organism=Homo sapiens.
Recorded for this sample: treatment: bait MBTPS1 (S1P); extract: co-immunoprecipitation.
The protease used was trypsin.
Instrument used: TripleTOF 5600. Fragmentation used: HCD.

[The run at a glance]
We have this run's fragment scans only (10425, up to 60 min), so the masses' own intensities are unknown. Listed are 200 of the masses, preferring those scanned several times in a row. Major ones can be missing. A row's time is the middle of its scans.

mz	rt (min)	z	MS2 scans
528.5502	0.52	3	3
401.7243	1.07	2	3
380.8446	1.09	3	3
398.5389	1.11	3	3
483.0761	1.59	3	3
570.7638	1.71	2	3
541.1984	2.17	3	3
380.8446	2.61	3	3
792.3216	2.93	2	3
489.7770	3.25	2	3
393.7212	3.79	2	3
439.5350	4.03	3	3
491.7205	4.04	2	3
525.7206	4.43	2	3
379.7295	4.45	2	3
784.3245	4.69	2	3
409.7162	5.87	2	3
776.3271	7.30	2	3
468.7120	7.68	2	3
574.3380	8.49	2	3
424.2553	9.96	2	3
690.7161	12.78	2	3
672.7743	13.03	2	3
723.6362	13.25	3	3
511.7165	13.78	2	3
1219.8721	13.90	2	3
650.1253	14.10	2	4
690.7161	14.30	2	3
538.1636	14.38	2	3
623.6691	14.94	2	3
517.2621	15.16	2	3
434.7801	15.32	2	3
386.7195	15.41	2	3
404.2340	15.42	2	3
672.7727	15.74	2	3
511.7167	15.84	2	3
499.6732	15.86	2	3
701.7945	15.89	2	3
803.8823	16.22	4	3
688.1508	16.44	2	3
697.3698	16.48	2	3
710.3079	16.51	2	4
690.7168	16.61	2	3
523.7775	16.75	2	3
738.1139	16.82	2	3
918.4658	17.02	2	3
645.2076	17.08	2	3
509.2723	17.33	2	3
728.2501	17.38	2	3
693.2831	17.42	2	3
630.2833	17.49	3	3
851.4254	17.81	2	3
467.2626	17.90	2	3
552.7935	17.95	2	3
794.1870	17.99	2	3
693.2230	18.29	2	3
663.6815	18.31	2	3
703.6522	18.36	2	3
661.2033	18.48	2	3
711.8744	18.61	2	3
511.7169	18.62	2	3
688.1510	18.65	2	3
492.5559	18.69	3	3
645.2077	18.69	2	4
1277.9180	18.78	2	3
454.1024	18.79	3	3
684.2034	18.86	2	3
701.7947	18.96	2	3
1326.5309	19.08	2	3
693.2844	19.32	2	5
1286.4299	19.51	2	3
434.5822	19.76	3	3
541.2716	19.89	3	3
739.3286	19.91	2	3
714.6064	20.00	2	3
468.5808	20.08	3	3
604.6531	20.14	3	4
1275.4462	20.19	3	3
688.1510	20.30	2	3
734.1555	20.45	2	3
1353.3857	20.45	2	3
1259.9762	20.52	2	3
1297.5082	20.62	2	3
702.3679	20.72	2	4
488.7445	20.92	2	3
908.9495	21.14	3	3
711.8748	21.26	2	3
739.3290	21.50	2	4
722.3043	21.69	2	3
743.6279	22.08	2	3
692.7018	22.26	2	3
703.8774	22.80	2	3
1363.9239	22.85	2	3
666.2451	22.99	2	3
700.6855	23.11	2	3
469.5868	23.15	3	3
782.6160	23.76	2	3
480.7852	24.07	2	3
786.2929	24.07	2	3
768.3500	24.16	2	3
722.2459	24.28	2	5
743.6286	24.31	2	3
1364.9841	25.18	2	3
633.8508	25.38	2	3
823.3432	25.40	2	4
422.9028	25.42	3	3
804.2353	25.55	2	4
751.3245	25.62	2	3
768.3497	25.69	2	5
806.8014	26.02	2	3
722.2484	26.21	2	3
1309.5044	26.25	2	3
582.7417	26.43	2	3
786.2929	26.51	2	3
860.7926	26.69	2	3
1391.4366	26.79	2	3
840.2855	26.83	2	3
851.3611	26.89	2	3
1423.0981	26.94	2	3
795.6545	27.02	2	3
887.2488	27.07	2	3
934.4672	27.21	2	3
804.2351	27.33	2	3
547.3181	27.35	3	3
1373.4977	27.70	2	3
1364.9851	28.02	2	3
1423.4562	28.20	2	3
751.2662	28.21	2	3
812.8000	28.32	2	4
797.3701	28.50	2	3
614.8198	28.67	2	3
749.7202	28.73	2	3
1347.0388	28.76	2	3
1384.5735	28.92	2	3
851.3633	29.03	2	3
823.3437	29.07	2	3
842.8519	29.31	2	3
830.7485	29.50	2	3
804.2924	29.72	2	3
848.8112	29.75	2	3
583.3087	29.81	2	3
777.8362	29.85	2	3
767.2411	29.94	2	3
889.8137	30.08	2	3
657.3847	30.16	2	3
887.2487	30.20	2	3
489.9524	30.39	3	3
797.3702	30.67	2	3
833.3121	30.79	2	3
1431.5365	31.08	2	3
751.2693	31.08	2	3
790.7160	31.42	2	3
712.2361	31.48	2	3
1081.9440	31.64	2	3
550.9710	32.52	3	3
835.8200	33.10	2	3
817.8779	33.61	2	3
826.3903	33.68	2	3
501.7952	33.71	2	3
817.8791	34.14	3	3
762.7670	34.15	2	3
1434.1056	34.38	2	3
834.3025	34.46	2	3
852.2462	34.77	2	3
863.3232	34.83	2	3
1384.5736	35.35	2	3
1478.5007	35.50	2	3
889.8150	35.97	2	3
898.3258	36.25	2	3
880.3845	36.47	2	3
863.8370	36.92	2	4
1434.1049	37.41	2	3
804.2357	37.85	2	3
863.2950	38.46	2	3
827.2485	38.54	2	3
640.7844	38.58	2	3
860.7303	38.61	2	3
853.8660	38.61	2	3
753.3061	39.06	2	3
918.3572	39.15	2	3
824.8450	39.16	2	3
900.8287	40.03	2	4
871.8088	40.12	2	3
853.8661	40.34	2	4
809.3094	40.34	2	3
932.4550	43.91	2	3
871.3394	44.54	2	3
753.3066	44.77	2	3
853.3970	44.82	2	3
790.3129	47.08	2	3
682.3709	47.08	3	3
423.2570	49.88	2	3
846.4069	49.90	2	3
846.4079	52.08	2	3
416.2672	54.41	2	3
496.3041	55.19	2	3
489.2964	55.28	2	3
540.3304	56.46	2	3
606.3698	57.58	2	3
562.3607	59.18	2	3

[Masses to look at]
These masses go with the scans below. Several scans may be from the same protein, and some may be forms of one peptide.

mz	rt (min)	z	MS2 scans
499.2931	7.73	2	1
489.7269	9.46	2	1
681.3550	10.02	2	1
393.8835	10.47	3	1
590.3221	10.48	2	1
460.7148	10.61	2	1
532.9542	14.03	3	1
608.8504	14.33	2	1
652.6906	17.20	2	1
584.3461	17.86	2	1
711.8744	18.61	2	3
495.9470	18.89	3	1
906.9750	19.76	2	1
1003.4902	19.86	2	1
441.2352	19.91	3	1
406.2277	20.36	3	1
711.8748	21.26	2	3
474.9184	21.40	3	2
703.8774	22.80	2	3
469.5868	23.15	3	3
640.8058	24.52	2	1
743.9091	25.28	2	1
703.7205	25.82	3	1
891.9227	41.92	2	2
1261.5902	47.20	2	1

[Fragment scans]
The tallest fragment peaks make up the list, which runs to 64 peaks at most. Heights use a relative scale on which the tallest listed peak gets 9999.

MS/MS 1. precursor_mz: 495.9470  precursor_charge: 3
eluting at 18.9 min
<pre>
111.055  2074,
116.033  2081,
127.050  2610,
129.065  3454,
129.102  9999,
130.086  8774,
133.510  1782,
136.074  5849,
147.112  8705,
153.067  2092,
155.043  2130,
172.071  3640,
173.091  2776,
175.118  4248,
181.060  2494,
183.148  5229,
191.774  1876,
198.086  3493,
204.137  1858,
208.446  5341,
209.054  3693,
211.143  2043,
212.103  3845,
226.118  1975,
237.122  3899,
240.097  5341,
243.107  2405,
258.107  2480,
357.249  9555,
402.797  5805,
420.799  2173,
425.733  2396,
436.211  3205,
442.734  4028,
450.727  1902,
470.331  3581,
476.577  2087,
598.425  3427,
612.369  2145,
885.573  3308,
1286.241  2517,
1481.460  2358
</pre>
Identified fragments:
m/z 147.112: y1
m/z 357.249: y3
m/z 470.331: y4
m/z 598.425: y5
m/z 885.573: y8
m/z 172.071: b2
m/z 243.107: b3
m/z 129.102: y1-H2O
m/z 130.086: y1-NH3
m/z 155.043: b2-NH3
m/z 240.097: internal-GAE-H2O
m/z 258.107: internal-GAE
Proposed peptides:
* NGAEQTSTVKLPIK	near certain
From: Membrane-bound transcription factor site-1 protease (MBTPS1, Q14703)

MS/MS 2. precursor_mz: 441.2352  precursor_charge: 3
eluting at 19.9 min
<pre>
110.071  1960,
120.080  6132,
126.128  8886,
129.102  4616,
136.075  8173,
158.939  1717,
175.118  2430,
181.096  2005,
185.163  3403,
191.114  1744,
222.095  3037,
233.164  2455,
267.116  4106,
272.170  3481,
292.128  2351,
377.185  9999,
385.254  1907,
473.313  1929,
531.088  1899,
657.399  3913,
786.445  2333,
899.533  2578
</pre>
Identified fragments:
m/z 175.118: y1
m/z 272.170: y2
m/z 385.254: y3
m/z 657.399: y6
m/z 786.445: y7
m/z 899.533: y8
m/z 267.116: a2
m/z 136.075: Y immonium
Proposed peptides:
* MYQLESGKLPR	near certain
From: TBC1 domain family member 7 (TBC1D7, Q9P0N9)

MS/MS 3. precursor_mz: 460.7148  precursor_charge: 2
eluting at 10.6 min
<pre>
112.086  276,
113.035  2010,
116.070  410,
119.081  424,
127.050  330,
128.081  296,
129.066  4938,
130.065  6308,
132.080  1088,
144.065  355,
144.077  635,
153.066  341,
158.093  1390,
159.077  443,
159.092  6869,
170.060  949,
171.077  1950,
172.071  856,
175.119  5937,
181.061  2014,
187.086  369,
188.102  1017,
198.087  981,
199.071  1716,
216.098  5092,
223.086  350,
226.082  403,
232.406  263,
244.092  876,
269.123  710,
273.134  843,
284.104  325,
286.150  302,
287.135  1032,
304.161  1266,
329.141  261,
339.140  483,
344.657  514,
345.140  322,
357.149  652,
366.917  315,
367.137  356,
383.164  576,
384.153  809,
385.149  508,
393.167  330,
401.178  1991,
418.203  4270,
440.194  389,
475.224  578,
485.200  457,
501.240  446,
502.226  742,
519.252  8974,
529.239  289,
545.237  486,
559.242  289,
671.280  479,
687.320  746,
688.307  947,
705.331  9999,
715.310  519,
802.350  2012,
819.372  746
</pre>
Identified fragments:
m/z 175.119: y1
m/z 304.161: y2
m/z 418.203: y3
m/z 519.252: y4
m/z 705.331: y5
m/z 819.372: y6
m/z 216.098: b2
m/z 158.093: y1-NH3
m/z 286.150: y2-H2O
m/z 287.135: y2-NH3
m/z 401.178: y3-NH3
m/z 501.240: y4-H2O
m/z 502.226: y4-NH3
m/z 687.320: y5-H2O
m/z 688.307: y5-NH3
m/z 344.657: y5-NH3^2
m/z 802.350: y6-NH3
m/z 198.087: b2-H2O
m/z 199.071: b2-NH3
m/z 385.149: b3-NH3
m/z 188.102: a2
m/z 226.082: internal-NE-H2O
m/z 244.092: internal-NE
m/z 345.140: internal-TNE
m/z 112.086: R-NH3 immonium
m/z 159.092: W immonium
Proposed peptides:
* TNWTNER	near certain
From: Membrane-bound transcription factor site-1 protease (MBTPS1, Q14703)

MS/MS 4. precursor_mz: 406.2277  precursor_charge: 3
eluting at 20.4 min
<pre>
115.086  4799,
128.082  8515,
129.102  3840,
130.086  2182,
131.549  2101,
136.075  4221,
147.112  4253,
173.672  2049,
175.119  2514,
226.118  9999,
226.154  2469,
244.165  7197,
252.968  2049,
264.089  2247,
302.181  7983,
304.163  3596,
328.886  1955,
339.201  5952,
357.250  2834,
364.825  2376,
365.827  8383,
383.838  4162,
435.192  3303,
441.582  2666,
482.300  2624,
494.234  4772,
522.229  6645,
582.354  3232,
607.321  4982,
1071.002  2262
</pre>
Identified fragments:
m/z 147.112: y1
m/z 244.165: y2
m/z 357.250: y3
m/z 582.354: y5
m/z 435.192: b3
m/z 522.229: b4
m/z 129.102: y1-H2O
m/z 130.086: y1-NH3
m/z 226.154: y2-H2O
m/z 494.234: a4
m/z 339.201: internal-LPQ
m/z 136.075: Y immonium
Proposed peptides:
* YRDSLPQLPK	near certain
From: TBC1 domain family member 7 (TBC1D7, Q9P0N9)

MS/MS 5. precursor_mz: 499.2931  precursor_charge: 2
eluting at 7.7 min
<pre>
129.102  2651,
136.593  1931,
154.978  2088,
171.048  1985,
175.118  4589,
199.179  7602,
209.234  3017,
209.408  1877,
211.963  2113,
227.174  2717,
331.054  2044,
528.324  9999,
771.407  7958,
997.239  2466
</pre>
Identified fragments:
m/z 175.118: y1
m/z 528.324: y4
m/z 771.407: y6
m/z 227.174: b2
m/z 199.179: a2
Proposed peptides:
* LLNEPQKR	very likely
From: BEN domain-containing protein 3 (BEND3, Q5T5X7)

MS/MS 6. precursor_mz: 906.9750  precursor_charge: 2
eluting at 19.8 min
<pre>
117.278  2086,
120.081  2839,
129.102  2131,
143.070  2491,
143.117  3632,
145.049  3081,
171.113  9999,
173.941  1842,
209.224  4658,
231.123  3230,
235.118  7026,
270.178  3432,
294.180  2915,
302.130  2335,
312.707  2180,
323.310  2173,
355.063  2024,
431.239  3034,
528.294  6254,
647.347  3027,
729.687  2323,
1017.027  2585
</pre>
Identified fragments:
m/z 294.180: y2
m/z 431.239: y3
m/z 528.294: y4
m/z 171.113: b2
m/z 270.178: b3
m/z 129.102: y1-H2O
m/z 143.117: a2
m/z 235.118: internal-HP
m/z 120.081: F immonium
Proposed peptides:
* VAVFDTGLSEKHPHFK picked at isotope +1	very likely
From: Membrane-bound transcription factor site-1 protease (MBTPS1, Q14703)

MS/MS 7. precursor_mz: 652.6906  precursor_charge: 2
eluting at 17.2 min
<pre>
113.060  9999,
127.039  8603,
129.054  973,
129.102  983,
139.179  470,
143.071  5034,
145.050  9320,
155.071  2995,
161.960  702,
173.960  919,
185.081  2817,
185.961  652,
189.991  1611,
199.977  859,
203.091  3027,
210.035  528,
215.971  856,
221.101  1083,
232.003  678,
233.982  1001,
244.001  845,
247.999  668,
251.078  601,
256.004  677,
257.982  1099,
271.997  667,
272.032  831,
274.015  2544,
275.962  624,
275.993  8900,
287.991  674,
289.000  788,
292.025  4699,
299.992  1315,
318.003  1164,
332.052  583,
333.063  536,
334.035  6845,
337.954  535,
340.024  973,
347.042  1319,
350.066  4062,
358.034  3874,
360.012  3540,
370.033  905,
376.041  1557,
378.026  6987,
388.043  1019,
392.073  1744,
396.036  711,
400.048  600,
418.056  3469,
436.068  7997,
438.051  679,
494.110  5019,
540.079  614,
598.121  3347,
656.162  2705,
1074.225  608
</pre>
Identified fragments: none made
Proposed peptides: unknown

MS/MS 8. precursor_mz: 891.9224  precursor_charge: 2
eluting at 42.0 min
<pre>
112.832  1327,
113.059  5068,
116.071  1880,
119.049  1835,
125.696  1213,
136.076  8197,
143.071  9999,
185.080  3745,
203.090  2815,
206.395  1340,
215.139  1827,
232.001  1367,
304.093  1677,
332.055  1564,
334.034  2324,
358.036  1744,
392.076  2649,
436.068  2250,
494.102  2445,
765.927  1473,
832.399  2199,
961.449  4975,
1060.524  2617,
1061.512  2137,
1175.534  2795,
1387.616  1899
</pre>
Identified fragments:
m/z 116.071: y1
m/z 215.139: y2
m/z 832.399: b7
m/z 961.449: b8
m/z 1060.524: b9
m/z 1175.534: b10
m/z 1387.616: b12-H2O
m/z 136.076: Y immonium
Proposed peptides:
* RPC[Carbamidomethyl]FSALEVDETYVP	very likely
From: Albumin (ALB, P02768)

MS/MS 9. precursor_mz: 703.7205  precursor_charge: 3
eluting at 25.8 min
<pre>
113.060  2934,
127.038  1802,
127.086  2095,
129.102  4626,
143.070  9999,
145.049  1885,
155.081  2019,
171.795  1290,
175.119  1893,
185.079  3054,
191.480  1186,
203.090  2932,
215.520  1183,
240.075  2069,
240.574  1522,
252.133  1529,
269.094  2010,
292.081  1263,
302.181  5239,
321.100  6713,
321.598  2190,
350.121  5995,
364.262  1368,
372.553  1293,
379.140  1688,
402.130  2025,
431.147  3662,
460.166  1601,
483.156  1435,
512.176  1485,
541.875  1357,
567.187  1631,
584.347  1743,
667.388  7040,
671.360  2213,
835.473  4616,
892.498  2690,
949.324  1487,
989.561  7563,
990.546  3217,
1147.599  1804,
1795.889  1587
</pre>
Identified fragments:
m/z 175.119: y1
m/z 667.388: y7
m/z 835.473: y9
m/z 892.498: y10
m/z 989.561: y11
m/z 584.347: b6
m/z 671.360: b7
m/z 252.133: internal-GPP
Proposed peptides:
* KTSGPLSPPTGPPGPAPAGPAVR	very likely
From: Tuberin (TSC2, P49815)

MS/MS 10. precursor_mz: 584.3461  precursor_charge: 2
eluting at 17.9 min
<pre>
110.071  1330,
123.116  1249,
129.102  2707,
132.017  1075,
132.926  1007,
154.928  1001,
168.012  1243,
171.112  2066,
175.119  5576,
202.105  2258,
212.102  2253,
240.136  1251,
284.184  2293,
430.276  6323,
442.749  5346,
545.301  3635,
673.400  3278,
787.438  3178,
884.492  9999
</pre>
Identified fragments:
m/z 175.119: y1
m/z 430.276: y4
m/z 545.301: y5
m/z 673.400: y6
m/z 787.438: y7
m/z 884.492: y8
m/z 442.749: y8^2
m/z 171.112: b2
m/z 212.102: internal-PN
Proposed peptides:
* LGLPNKDGVVR	near certain
From: Tuberin (TSC2, P49815)

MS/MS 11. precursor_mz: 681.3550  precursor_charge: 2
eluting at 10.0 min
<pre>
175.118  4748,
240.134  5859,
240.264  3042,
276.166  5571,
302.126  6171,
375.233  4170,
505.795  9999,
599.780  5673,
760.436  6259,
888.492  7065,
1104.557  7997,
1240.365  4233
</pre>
Identified fragments:
m/z 175.118: y1
m/z 276.166: y2
m/z 375.233: y3
m/z 760.436: y6
m/z 888.492: y7
m/z 1104.557: y9
m/z 240.134: b3-H2O
Proposed peptides:
* GSLSEQQEKVTR	near certain
From: Protein bicaudal D homolog 2 (BICD2, Q8TD16)

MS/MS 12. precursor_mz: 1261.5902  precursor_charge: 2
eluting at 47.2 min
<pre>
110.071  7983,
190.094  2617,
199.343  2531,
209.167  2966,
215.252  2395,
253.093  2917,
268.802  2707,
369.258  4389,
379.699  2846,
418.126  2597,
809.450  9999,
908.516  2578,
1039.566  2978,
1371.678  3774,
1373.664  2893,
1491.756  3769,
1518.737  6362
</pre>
Identified fragments:
m/z 369.258: b3
m/z 809.450: b7
m/z 908.516: b8
m/z 1039.566: b9
m/z 1371.678: b12
m/z 1518.737: b13
m/z 253.093: internal-HD
m/z 110.071: H immonium
Proposed peptides:
* LVRPEVDVMC[Carbamidomethyl]TAFHDNEETFL	very likely
From: Albumin (ALB, P02768)

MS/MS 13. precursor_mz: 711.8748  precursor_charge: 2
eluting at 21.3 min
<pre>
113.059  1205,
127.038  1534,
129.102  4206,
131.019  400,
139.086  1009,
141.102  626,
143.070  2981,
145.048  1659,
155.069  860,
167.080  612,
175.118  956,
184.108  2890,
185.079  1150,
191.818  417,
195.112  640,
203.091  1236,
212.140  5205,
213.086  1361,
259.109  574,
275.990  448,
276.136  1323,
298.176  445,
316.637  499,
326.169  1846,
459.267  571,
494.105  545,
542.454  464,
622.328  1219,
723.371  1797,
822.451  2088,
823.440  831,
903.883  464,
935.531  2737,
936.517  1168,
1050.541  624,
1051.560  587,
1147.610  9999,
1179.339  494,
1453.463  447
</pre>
Identified fragments:
m/z 175.118: y1
m/z 459.267: y5
m/z 622.328: y6
m/z 723.371: y7
m/z 822.451: y8
m/z 935.531: y9
m/z 1050.541: y10
m/z 1147.610: y11
m/z 276.136: b2
m/z 212.140: b2-CH4SO
m/z 259.109: b2-NH3
m/z 326.169: internal-PDI
Proposed peptides:
* M[Oxidation]KPDIVTYGAGVR	near certain
From: Membrane-bound transcription factor site-1 protease (MBTPS1, Q14703)

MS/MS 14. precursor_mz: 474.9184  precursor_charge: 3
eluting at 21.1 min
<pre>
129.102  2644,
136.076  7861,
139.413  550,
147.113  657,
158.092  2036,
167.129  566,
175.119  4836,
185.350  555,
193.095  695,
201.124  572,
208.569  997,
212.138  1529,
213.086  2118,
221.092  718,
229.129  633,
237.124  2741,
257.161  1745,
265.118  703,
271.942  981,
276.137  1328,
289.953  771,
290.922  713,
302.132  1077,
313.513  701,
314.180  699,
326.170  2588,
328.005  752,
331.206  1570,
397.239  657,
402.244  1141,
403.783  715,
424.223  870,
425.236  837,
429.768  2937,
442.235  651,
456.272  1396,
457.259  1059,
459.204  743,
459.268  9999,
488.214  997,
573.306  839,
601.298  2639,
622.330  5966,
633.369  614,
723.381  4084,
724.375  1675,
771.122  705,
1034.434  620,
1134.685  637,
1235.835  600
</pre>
Same neutral mass as scan 13, at another charge and at about the same time. The peaks in common include scan 13's b2, y1, y5, y6 and y7.
Identified fragments:
m/z 175.119: y1
m/z 331.206: y3
m/z 402.244: y4
m/z 459.268: y5
m/z 622.330: y6
m/z 723.381: y7
m/z 276.137: b2
m/z 488.214: b4
m/z 601.298: b5
m/z 158.092: y1-NH3
m/z 257.161: y2-NH3
m/z 314.180: y3-NH3
m/z 442.235: y5-NH3
m/z 212.138: b2-CH4SO
m/z 573.306: a5
m/z 193.095: internal-YG-CO
m/z 201.124: internal-VT
m/z 213.086: internal-PD
m/z 221.092: internal-YG
m/z 237.124: internal-TY-CO
m/z 265.118: internal-TY
m/z 326.170: internal-PDI
m/z 425.236: internal-PDIV
m/z 136.076: Y immonium
Proposed peptides:
* M[Oxidation]KPDIVTYGAGVR	near certain
From: Membrane-bound transcription factor site-1 protease (MBTPS1, Q14703)

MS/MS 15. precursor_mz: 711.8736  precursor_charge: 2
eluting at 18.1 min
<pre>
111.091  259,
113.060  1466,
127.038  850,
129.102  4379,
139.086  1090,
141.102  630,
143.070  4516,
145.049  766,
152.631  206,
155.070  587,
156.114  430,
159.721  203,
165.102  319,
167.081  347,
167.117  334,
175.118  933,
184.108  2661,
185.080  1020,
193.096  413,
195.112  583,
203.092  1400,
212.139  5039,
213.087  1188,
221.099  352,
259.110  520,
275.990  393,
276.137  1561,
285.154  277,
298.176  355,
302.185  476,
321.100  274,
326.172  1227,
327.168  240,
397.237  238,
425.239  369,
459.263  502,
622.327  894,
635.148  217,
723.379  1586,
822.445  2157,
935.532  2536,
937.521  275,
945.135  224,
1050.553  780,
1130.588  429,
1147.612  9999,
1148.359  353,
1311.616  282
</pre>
The same neutral mass as scan 14, in a different charge state, but 3 min earlier. Shared peaks include scan 14's b2, y1, y5, y6 and y7.
Identified fragments:
m/z 175.118: y1
m/z 459.263: y5
m/z 622.327: y6
m/z 723.379: y7
m/z 822.445: y8
m/z 935.532: y9
m/z 1050.553: y10
m/z 1147.612: y11
m/z 276.137: b2
m/z 1130.588: y11-NH3
m/z 212.139: b2-CH4SO
m/z 259.110: b2-NH3
m/z 285.154: internal-GAGV
m/z 326.172: internal-PDI
m/z 425.239: internal-PDIV
Proposed peptides:
* M[Oxidation]KPDIVTYGAGVR	near certain
From: Membrane-bound transcription factor site-1 protease (MBTPS1, Q14703)

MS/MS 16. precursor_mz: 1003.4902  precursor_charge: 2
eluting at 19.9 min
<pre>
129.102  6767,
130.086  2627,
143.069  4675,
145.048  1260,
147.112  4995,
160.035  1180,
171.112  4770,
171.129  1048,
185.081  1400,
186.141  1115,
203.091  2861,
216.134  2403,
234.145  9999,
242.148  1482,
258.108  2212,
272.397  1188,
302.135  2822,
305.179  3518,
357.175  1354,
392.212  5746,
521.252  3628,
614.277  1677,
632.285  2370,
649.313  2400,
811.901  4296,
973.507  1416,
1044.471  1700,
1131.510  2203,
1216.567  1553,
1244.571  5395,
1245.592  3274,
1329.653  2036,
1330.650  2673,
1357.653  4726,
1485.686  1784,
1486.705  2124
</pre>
Identified fragments:
m/z 147.112: y1
m/z 234.145: y2
m/z 305.179: y3
m/z 392.212: y4
m/z 521.252: y5
m/z 649.313: y6
m/z 171.112: b2
m/z 242.148: b3
m/z 357.175: b4
m/z 1244.571: b12
m/z 1357.653: b13
m/z 129.102: y1-H2O
m/z 130.086: y1-NH3
m/z 216.134: y2-H2O
m/z 632.285: y6-NH3
m/z 614.277: b12-NH3^2
m/z 1216.567: a12
m/z 1329.653: a13
m/z 258.108: internal-QE
m/z 1330.650: a13 13C
Proposed peptides:
* VAADGESREESLIQESASK	near certain
From: Protein bicaudal D homolog 2 (BICD2, Q8TD16)

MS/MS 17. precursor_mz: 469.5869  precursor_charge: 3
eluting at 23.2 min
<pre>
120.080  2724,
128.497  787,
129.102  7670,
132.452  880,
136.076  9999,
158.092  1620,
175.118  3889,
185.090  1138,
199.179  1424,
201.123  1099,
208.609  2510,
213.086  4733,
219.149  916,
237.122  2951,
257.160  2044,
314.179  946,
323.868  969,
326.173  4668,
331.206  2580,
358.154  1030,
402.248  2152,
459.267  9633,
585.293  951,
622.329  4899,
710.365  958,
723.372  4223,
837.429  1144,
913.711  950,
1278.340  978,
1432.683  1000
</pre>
Compared with scan 15, this peptide measures about 15.99 Da lighter. The peaks in common include that scan's y1, y5, y6 and y7.
Identified fragments:
m/z 175.118: y1
m/z 331.206: y3
m/z 402.248: y4
m/z 459.267: y5
m/z 622.329: y6
m/z 723.372: y7
m/z 158.092: y1-NH3
m/z 257.160: y2-NH3
m/z 314.179: y3-NH3
m/z 185.090: internal-PD-CO
m/z 201.123: internal-VT
m/z 213.086: internal-PD
m/z 136.076: Y immonium
Proposed peptides:
* MKPDIVTYGAGVR	near certain
From: Membrane-bound transcription factor site-1 protease (MBTPS1, Q14703)

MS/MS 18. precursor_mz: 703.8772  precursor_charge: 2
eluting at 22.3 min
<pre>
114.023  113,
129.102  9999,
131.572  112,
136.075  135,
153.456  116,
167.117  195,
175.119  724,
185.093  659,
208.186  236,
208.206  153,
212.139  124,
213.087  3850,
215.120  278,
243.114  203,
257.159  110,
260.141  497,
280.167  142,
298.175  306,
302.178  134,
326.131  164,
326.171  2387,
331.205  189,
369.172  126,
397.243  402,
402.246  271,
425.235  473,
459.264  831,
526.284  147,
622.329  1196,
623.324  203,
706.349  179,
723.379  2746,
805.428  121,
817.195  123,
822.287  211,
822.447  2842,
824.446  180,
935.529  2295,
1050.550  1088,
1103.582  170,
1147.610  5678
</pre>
The same neutral mass as scan 17, at another charge. The peaks in common include that scan's y1, y3, y4, y5, y6 and y7.
Identified fragments:
m/z 175.119: y1
m/z 331.205: y3
m/z 402.246: y4
m/z 459.264: y5
m/z 622.329: y6
m/z 723.379: y7
m/z 822.447: y8
m/z 935.529: y9
m/z 1050.550: y10
m/z 1147.610: y11
m/z 260.141: b2
m/z 257.159: y2-NH3
m/z 706.349: y7-NH3
m/z 805.428: y8-NH3
m/z 243.114: b2-NH3
m/z 185.093: internal-PD-CO
m/z 213.087: internal-PD
m/z 326.171: internal-PDI
m/z 425.235: internal-PDIV
m/z 526.284: internal-PDIVT
m/z 136.075: Y immonium
Proposed peptides:
* MKPDIVTYGAGVR	near certain
From: Membrane-bound transcription factor site-1 protease (MBTPS1, Q14703)

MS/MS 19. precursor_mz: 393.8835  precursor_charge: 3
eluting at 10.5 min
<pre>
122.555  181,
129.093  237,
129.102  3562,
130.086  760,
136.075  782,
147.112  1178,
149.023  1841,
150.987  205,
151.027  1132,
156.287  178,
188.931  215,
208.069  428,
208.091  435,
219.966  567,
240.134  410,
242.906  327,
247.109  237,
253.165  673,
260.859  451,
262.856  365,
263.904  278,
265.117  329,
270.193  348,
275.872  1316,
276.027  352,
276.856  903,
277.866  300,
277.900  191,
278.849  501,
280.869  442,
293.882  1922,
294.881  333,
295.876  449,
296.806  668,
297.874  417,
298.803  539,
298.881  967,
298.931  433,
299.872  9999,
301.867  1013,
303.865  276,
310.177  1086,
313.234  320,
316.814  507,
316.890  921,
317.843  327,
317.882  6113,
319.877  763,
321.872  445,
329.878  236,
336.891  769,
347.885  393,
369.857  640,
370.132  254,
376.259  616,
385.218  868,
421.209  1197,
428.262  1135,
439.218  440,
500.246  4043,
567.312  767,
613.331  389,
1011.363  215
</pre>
Identified fragments:
m/z 147.112: y1
m/z 310.177: y2
m/z 439.218: y3
m/z 567.312: y4
m/z 270.193: b2
m/z 385.218: b3
m/z 500.246: b4
m/z 613.331: b5
m/z 129.102: y1-H2O
m/z 130.086: y1-NH3
m/z 421.209: y3-H2O
m/z 253.165: b2-NH3
m/z 136.075: Y immonium
Proposed peptides:
* LRDDIKEYK	near certain
From: Protein bicaudal D homolog 2 (BICD2, Q8TD16)

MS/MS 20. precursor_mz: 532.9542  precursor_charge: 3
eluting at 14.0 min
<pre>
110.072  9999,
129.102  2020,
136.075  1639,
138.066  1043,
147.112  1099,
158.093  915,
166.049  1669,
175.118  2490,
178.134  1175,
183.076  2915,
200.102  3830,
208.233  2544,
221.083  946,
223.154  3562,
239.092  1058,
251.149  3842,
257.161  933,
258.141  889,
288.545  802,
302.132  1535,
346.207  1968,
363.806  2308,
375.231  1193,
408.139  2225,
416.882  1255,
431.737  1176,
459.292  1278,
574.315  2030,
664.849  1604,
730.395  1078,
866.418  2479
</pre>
Identified fragments:
m/z 175.118: y1
m/z 375.231: y3
m/z 431.737: y7^2
m/z 730.395: y13^2
m/z 251.149: b2
m/z 158.093: y1-NH3
m/z 664.849: y12-H2O^2
m/z 223.154: a2
m/z 200.102: internal-QA
m/z 110.072: H immonium
Proposed peptides:
* HLQAAVDRTTELSR	very likely
From: Protein bicaudal D homolog 2 (BICD2, Q8TD16)

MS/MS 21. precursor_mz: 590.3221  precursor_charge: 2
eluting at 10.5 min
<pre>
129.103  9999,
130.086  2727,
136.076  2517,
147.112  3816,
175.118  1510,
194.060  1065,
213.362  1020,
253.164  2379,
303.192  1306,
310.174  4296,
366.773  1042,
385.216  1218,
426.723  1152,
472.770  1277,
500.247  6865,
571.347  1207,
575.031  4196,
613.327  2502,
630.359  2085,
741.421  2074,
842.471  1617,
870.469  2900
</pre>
Same neutral mass as scan 19, at another charge and at about the same time. Recurring here: that scan's b3, b4, b5, y1 and y2.
Identified fragments:
m/z 147.112: y1
m/z 310.174: y2
m/z 385.216: b3
m/z 500.247: b4
m/z 613.327: b5
m/z 741.421: b6
m/z 870.469: b7
m/z 129.103: y1-H2O
m/z 130.086: y1-NH3
m/z 253.164: b2-NH3
m/z 842.471: a7
m/z 136.076: Y immonium
Proposed peptides:
* LRDDIKEYK	near certain
From: Protein bicaudal D homolog 2 (BICD2, Q8TD16)

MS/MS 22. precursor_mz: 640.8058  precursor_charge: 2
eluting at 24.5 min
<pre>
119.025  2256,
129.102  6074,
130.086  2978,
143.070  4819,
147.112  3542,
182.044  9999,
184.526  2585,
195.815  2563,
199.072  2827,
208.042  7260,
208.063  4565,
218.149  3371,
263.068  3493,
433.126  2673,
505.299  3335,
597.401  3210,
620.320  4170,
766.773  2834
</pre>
Identified fragments:
m/z 147.112: y1
m/z 218.149: y2
m/z 505.299: y5
m/z 620.320: y6
m/z 263.068: b2
m/z 129.102: y1-H2O
m/z 130.086: y1-NH3
m/z 199.072: b2-CH4SO
Proposed peptides:
* DM[Oxidation]EGLVDTSVAK	very likely
From: Tuberin (TSC2, P49815)

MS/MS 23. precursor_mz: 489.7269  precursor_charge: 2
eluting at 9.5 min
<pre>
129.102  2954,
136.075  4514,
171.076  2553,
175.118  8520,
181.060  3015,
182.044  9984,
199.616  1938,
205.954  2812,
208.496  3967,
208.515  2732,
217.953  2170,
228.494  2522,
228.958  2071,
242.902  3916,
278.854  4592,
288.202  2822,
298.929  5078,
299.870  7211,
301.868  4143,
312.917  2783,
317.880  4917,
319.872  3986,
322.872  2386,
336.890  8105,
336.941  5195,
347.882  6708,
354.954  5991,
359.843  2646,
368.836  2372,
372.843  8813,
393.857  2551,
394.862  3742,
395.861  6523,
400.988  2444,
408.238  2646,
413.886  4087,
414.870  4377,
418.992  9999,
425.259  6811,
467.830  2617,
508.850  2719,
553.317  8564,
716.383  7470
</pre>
Identified fragments:
m/z 175.118: y1
m/z 288.202: y2
m/z 425.259: y3
m/z 553.317: y4
m/z 716.383: y5
m/z 136.075: Y immonium
Proposed peptides:
* DM[Oxidation]YQHLR	near certain
From: Membrane-bound transcription factor site-1 protease (MBTPS1, Q14703)

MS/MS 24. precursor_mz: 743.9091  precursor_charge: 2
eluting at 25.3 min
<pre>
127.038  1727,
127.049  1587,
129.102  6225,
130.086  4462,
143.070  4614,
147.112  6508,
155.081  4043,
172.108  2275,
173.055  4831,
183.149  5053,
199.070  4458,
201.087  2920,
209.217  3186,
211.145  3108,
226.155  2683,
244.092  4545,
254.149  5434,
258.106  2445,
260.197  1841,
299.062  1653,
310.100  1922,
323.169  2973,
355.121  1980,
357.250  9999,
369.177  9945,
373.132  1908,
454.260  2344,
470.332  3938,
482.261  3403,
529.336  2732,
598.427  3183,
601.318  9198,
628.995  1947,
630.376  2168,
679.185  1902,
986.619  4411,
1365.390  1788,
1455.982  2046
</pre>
Compared with scan 1, the neutral mass is about 0.98 Da heavier. The peaks in common include that scan's y1, y3, y4 and y5. Shifted by that mass: that scan's b2 to 173.055, b3 to 244.092.
Identified fragments:
m/z 147.112: y1
m/z 260.197: y2
m/z 357.250: y3
m/z 470.332: y4
m/z 598.427: y5
m/z 986.619: y9
m/z 173.055: b2
m/z 244.092: b3
m/z 373.132: b4
m/z 129.102: y1-H2O
m/z 130.086: y1-NH3
m/z 355.121: b4-H2O
m/z 258.106: internal-GAE
Proposed peptides:
* N[Deamidated]GAEQTSTVKLPIK	very likely
From: Membrane-bound transcription factor site-1 protease (MBTPS1, Q14703)

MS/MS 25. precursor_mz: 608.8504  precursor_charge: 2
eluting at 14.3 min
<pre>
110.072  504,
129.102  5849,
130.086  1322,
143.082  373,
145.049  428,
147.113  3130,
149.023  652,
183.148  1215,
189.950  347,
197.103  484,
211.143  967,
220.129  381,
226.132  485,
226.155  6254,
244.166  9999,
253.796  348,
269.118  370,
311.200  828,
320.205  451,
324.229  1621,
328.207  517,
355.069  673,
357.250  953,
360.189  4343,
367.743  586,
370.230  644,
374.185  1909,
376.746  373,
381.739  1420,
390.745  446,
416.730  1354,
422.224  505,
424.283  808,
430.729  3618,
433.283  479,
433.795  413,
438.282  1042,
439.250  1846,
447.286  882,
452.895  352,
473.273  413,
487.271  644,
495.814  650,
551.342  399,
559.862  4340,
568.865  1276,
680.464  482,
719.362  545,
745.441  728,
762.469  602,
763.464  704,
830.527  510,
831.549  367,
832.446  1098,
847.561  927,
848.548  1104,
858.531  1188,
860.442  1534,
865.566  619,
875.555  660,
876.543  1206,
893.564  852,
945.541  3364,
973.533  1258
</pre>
Identified fragments:
m/z 147.113: y1
m/z 244.166: y2
m/z 357.250: y3
m/z 860.442: b7
m/z 430.729: b7^2
m/z 973.533: b8
m/z 487.271: b8^2
m/z 129.102: y1-H2O
m/z 130.086: y1-NH3
m/z 226.155: y2-H2O
m/z 211.143: b2-NH3
m/z 945.541: a8
Proposed peptides:
* KVEFVQELPK	very likely
From: Acyl-coenzyme A synthetase ACSM4, mitochondrial (ACSM4, P0C7M7)

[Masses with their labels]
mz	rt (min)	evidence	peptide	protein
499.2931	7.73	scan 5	LLNEPQKR	BEND3
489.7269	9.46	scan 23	DM[Oxidation]YQHLR	MBTPS1
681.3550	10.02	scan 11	GSLSEQQEKVTR	BICD2
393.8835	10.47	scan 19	LRDDIKEYK	BICD2
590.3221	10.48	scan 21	LRDDIKEYK	BICD2
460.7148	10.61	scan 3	TNWTNER	MBTPS1
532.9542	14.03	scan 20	HLQAAVDRTTELSR	BICD2
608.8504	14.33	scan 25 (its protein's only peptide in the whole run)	KVEFVQELPK	ACSM4 (rests on one peptide)
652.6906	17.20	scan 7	unknown	-
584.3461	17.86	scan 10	LGLPNKDGVVR	TSC2
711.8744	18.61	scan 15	M[Oxidation]KPDIVTYGAGVR	MBTPS1
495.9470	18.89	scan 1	NGAEQTSTVKLPIK	MBTPS1
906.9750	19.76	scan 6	VAVFDTGLSEKHPHFK picked at isotope +1	MBTPS1
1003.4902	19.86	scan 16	VAADGESREESLIQESASK	BICD2
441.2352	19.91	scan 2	MYQLESGKLPR	TBC1D7
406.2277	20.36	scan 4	YRDSLPQLPK	TBC1D7
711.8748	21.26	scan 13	M[Oxidation]KPDIVTYGAGVR	MBTPS1
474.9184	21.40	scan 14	M[Oxidation]KPDIVTYGAGVR	MBTPS1
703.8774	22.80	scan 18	MKPDIVTYGAGVR	MBTPS1
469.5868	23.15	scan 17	MKPDIVTYGAGVR	MBTPS1
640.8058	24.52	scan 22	DM[Oxidation]EGLVDTSVAK	TSC2
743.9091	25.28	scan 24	N[Deamidated]GAEQTSTVKLPIK	MBTPS1
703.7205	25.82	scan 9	KTSGPLSPPTGPPGPAPAGPAVR	TSC2
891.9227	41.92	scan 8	RPC[Carbamidomethyl]FSALEVDETYVP	ALB
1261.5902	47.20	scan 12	LVRPEVDVMC[Carbamidomethyl]TAFHDNEETFL	ALB

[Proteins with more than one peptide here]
- Scans 1, 3, 6, 13, 14, 15, 17, 18, 23 and 24: 5 peptides of Membrane-bound transcription factor site-1 protease (MBTPS1, Q14703). These scans cover residues 214-229, 235-241, 387-399, 597-610 and 663-669 of its 1052 residues.
- Scans 2 and 4: 2 peptides of TBC1 domain family member 7 (TBC1D7, Q9P0N9). These scans cover residues 111-121 and 166-175 of its 293 residues.
- Scans 8 and 12: 2 peptides of Albumin (ALB, P02768). These scans cover residues 139-159 and 509-523 of its 609 residues.
- Scans 9, 10 and 22: 3 peptides of Tuberin (TSC2, P49815). These scans cover residues 629-639, 658-680 and 1690-1701 of its 1807 residues.
- Scans 11, 16, 19, 20 and 21: 4 peptides of Protein bicaudal D homolog 2 (BICD2, Q8TD16). These scans cover residues 92-110, 163-171, 378-389 and 640-653 of its 824 residues.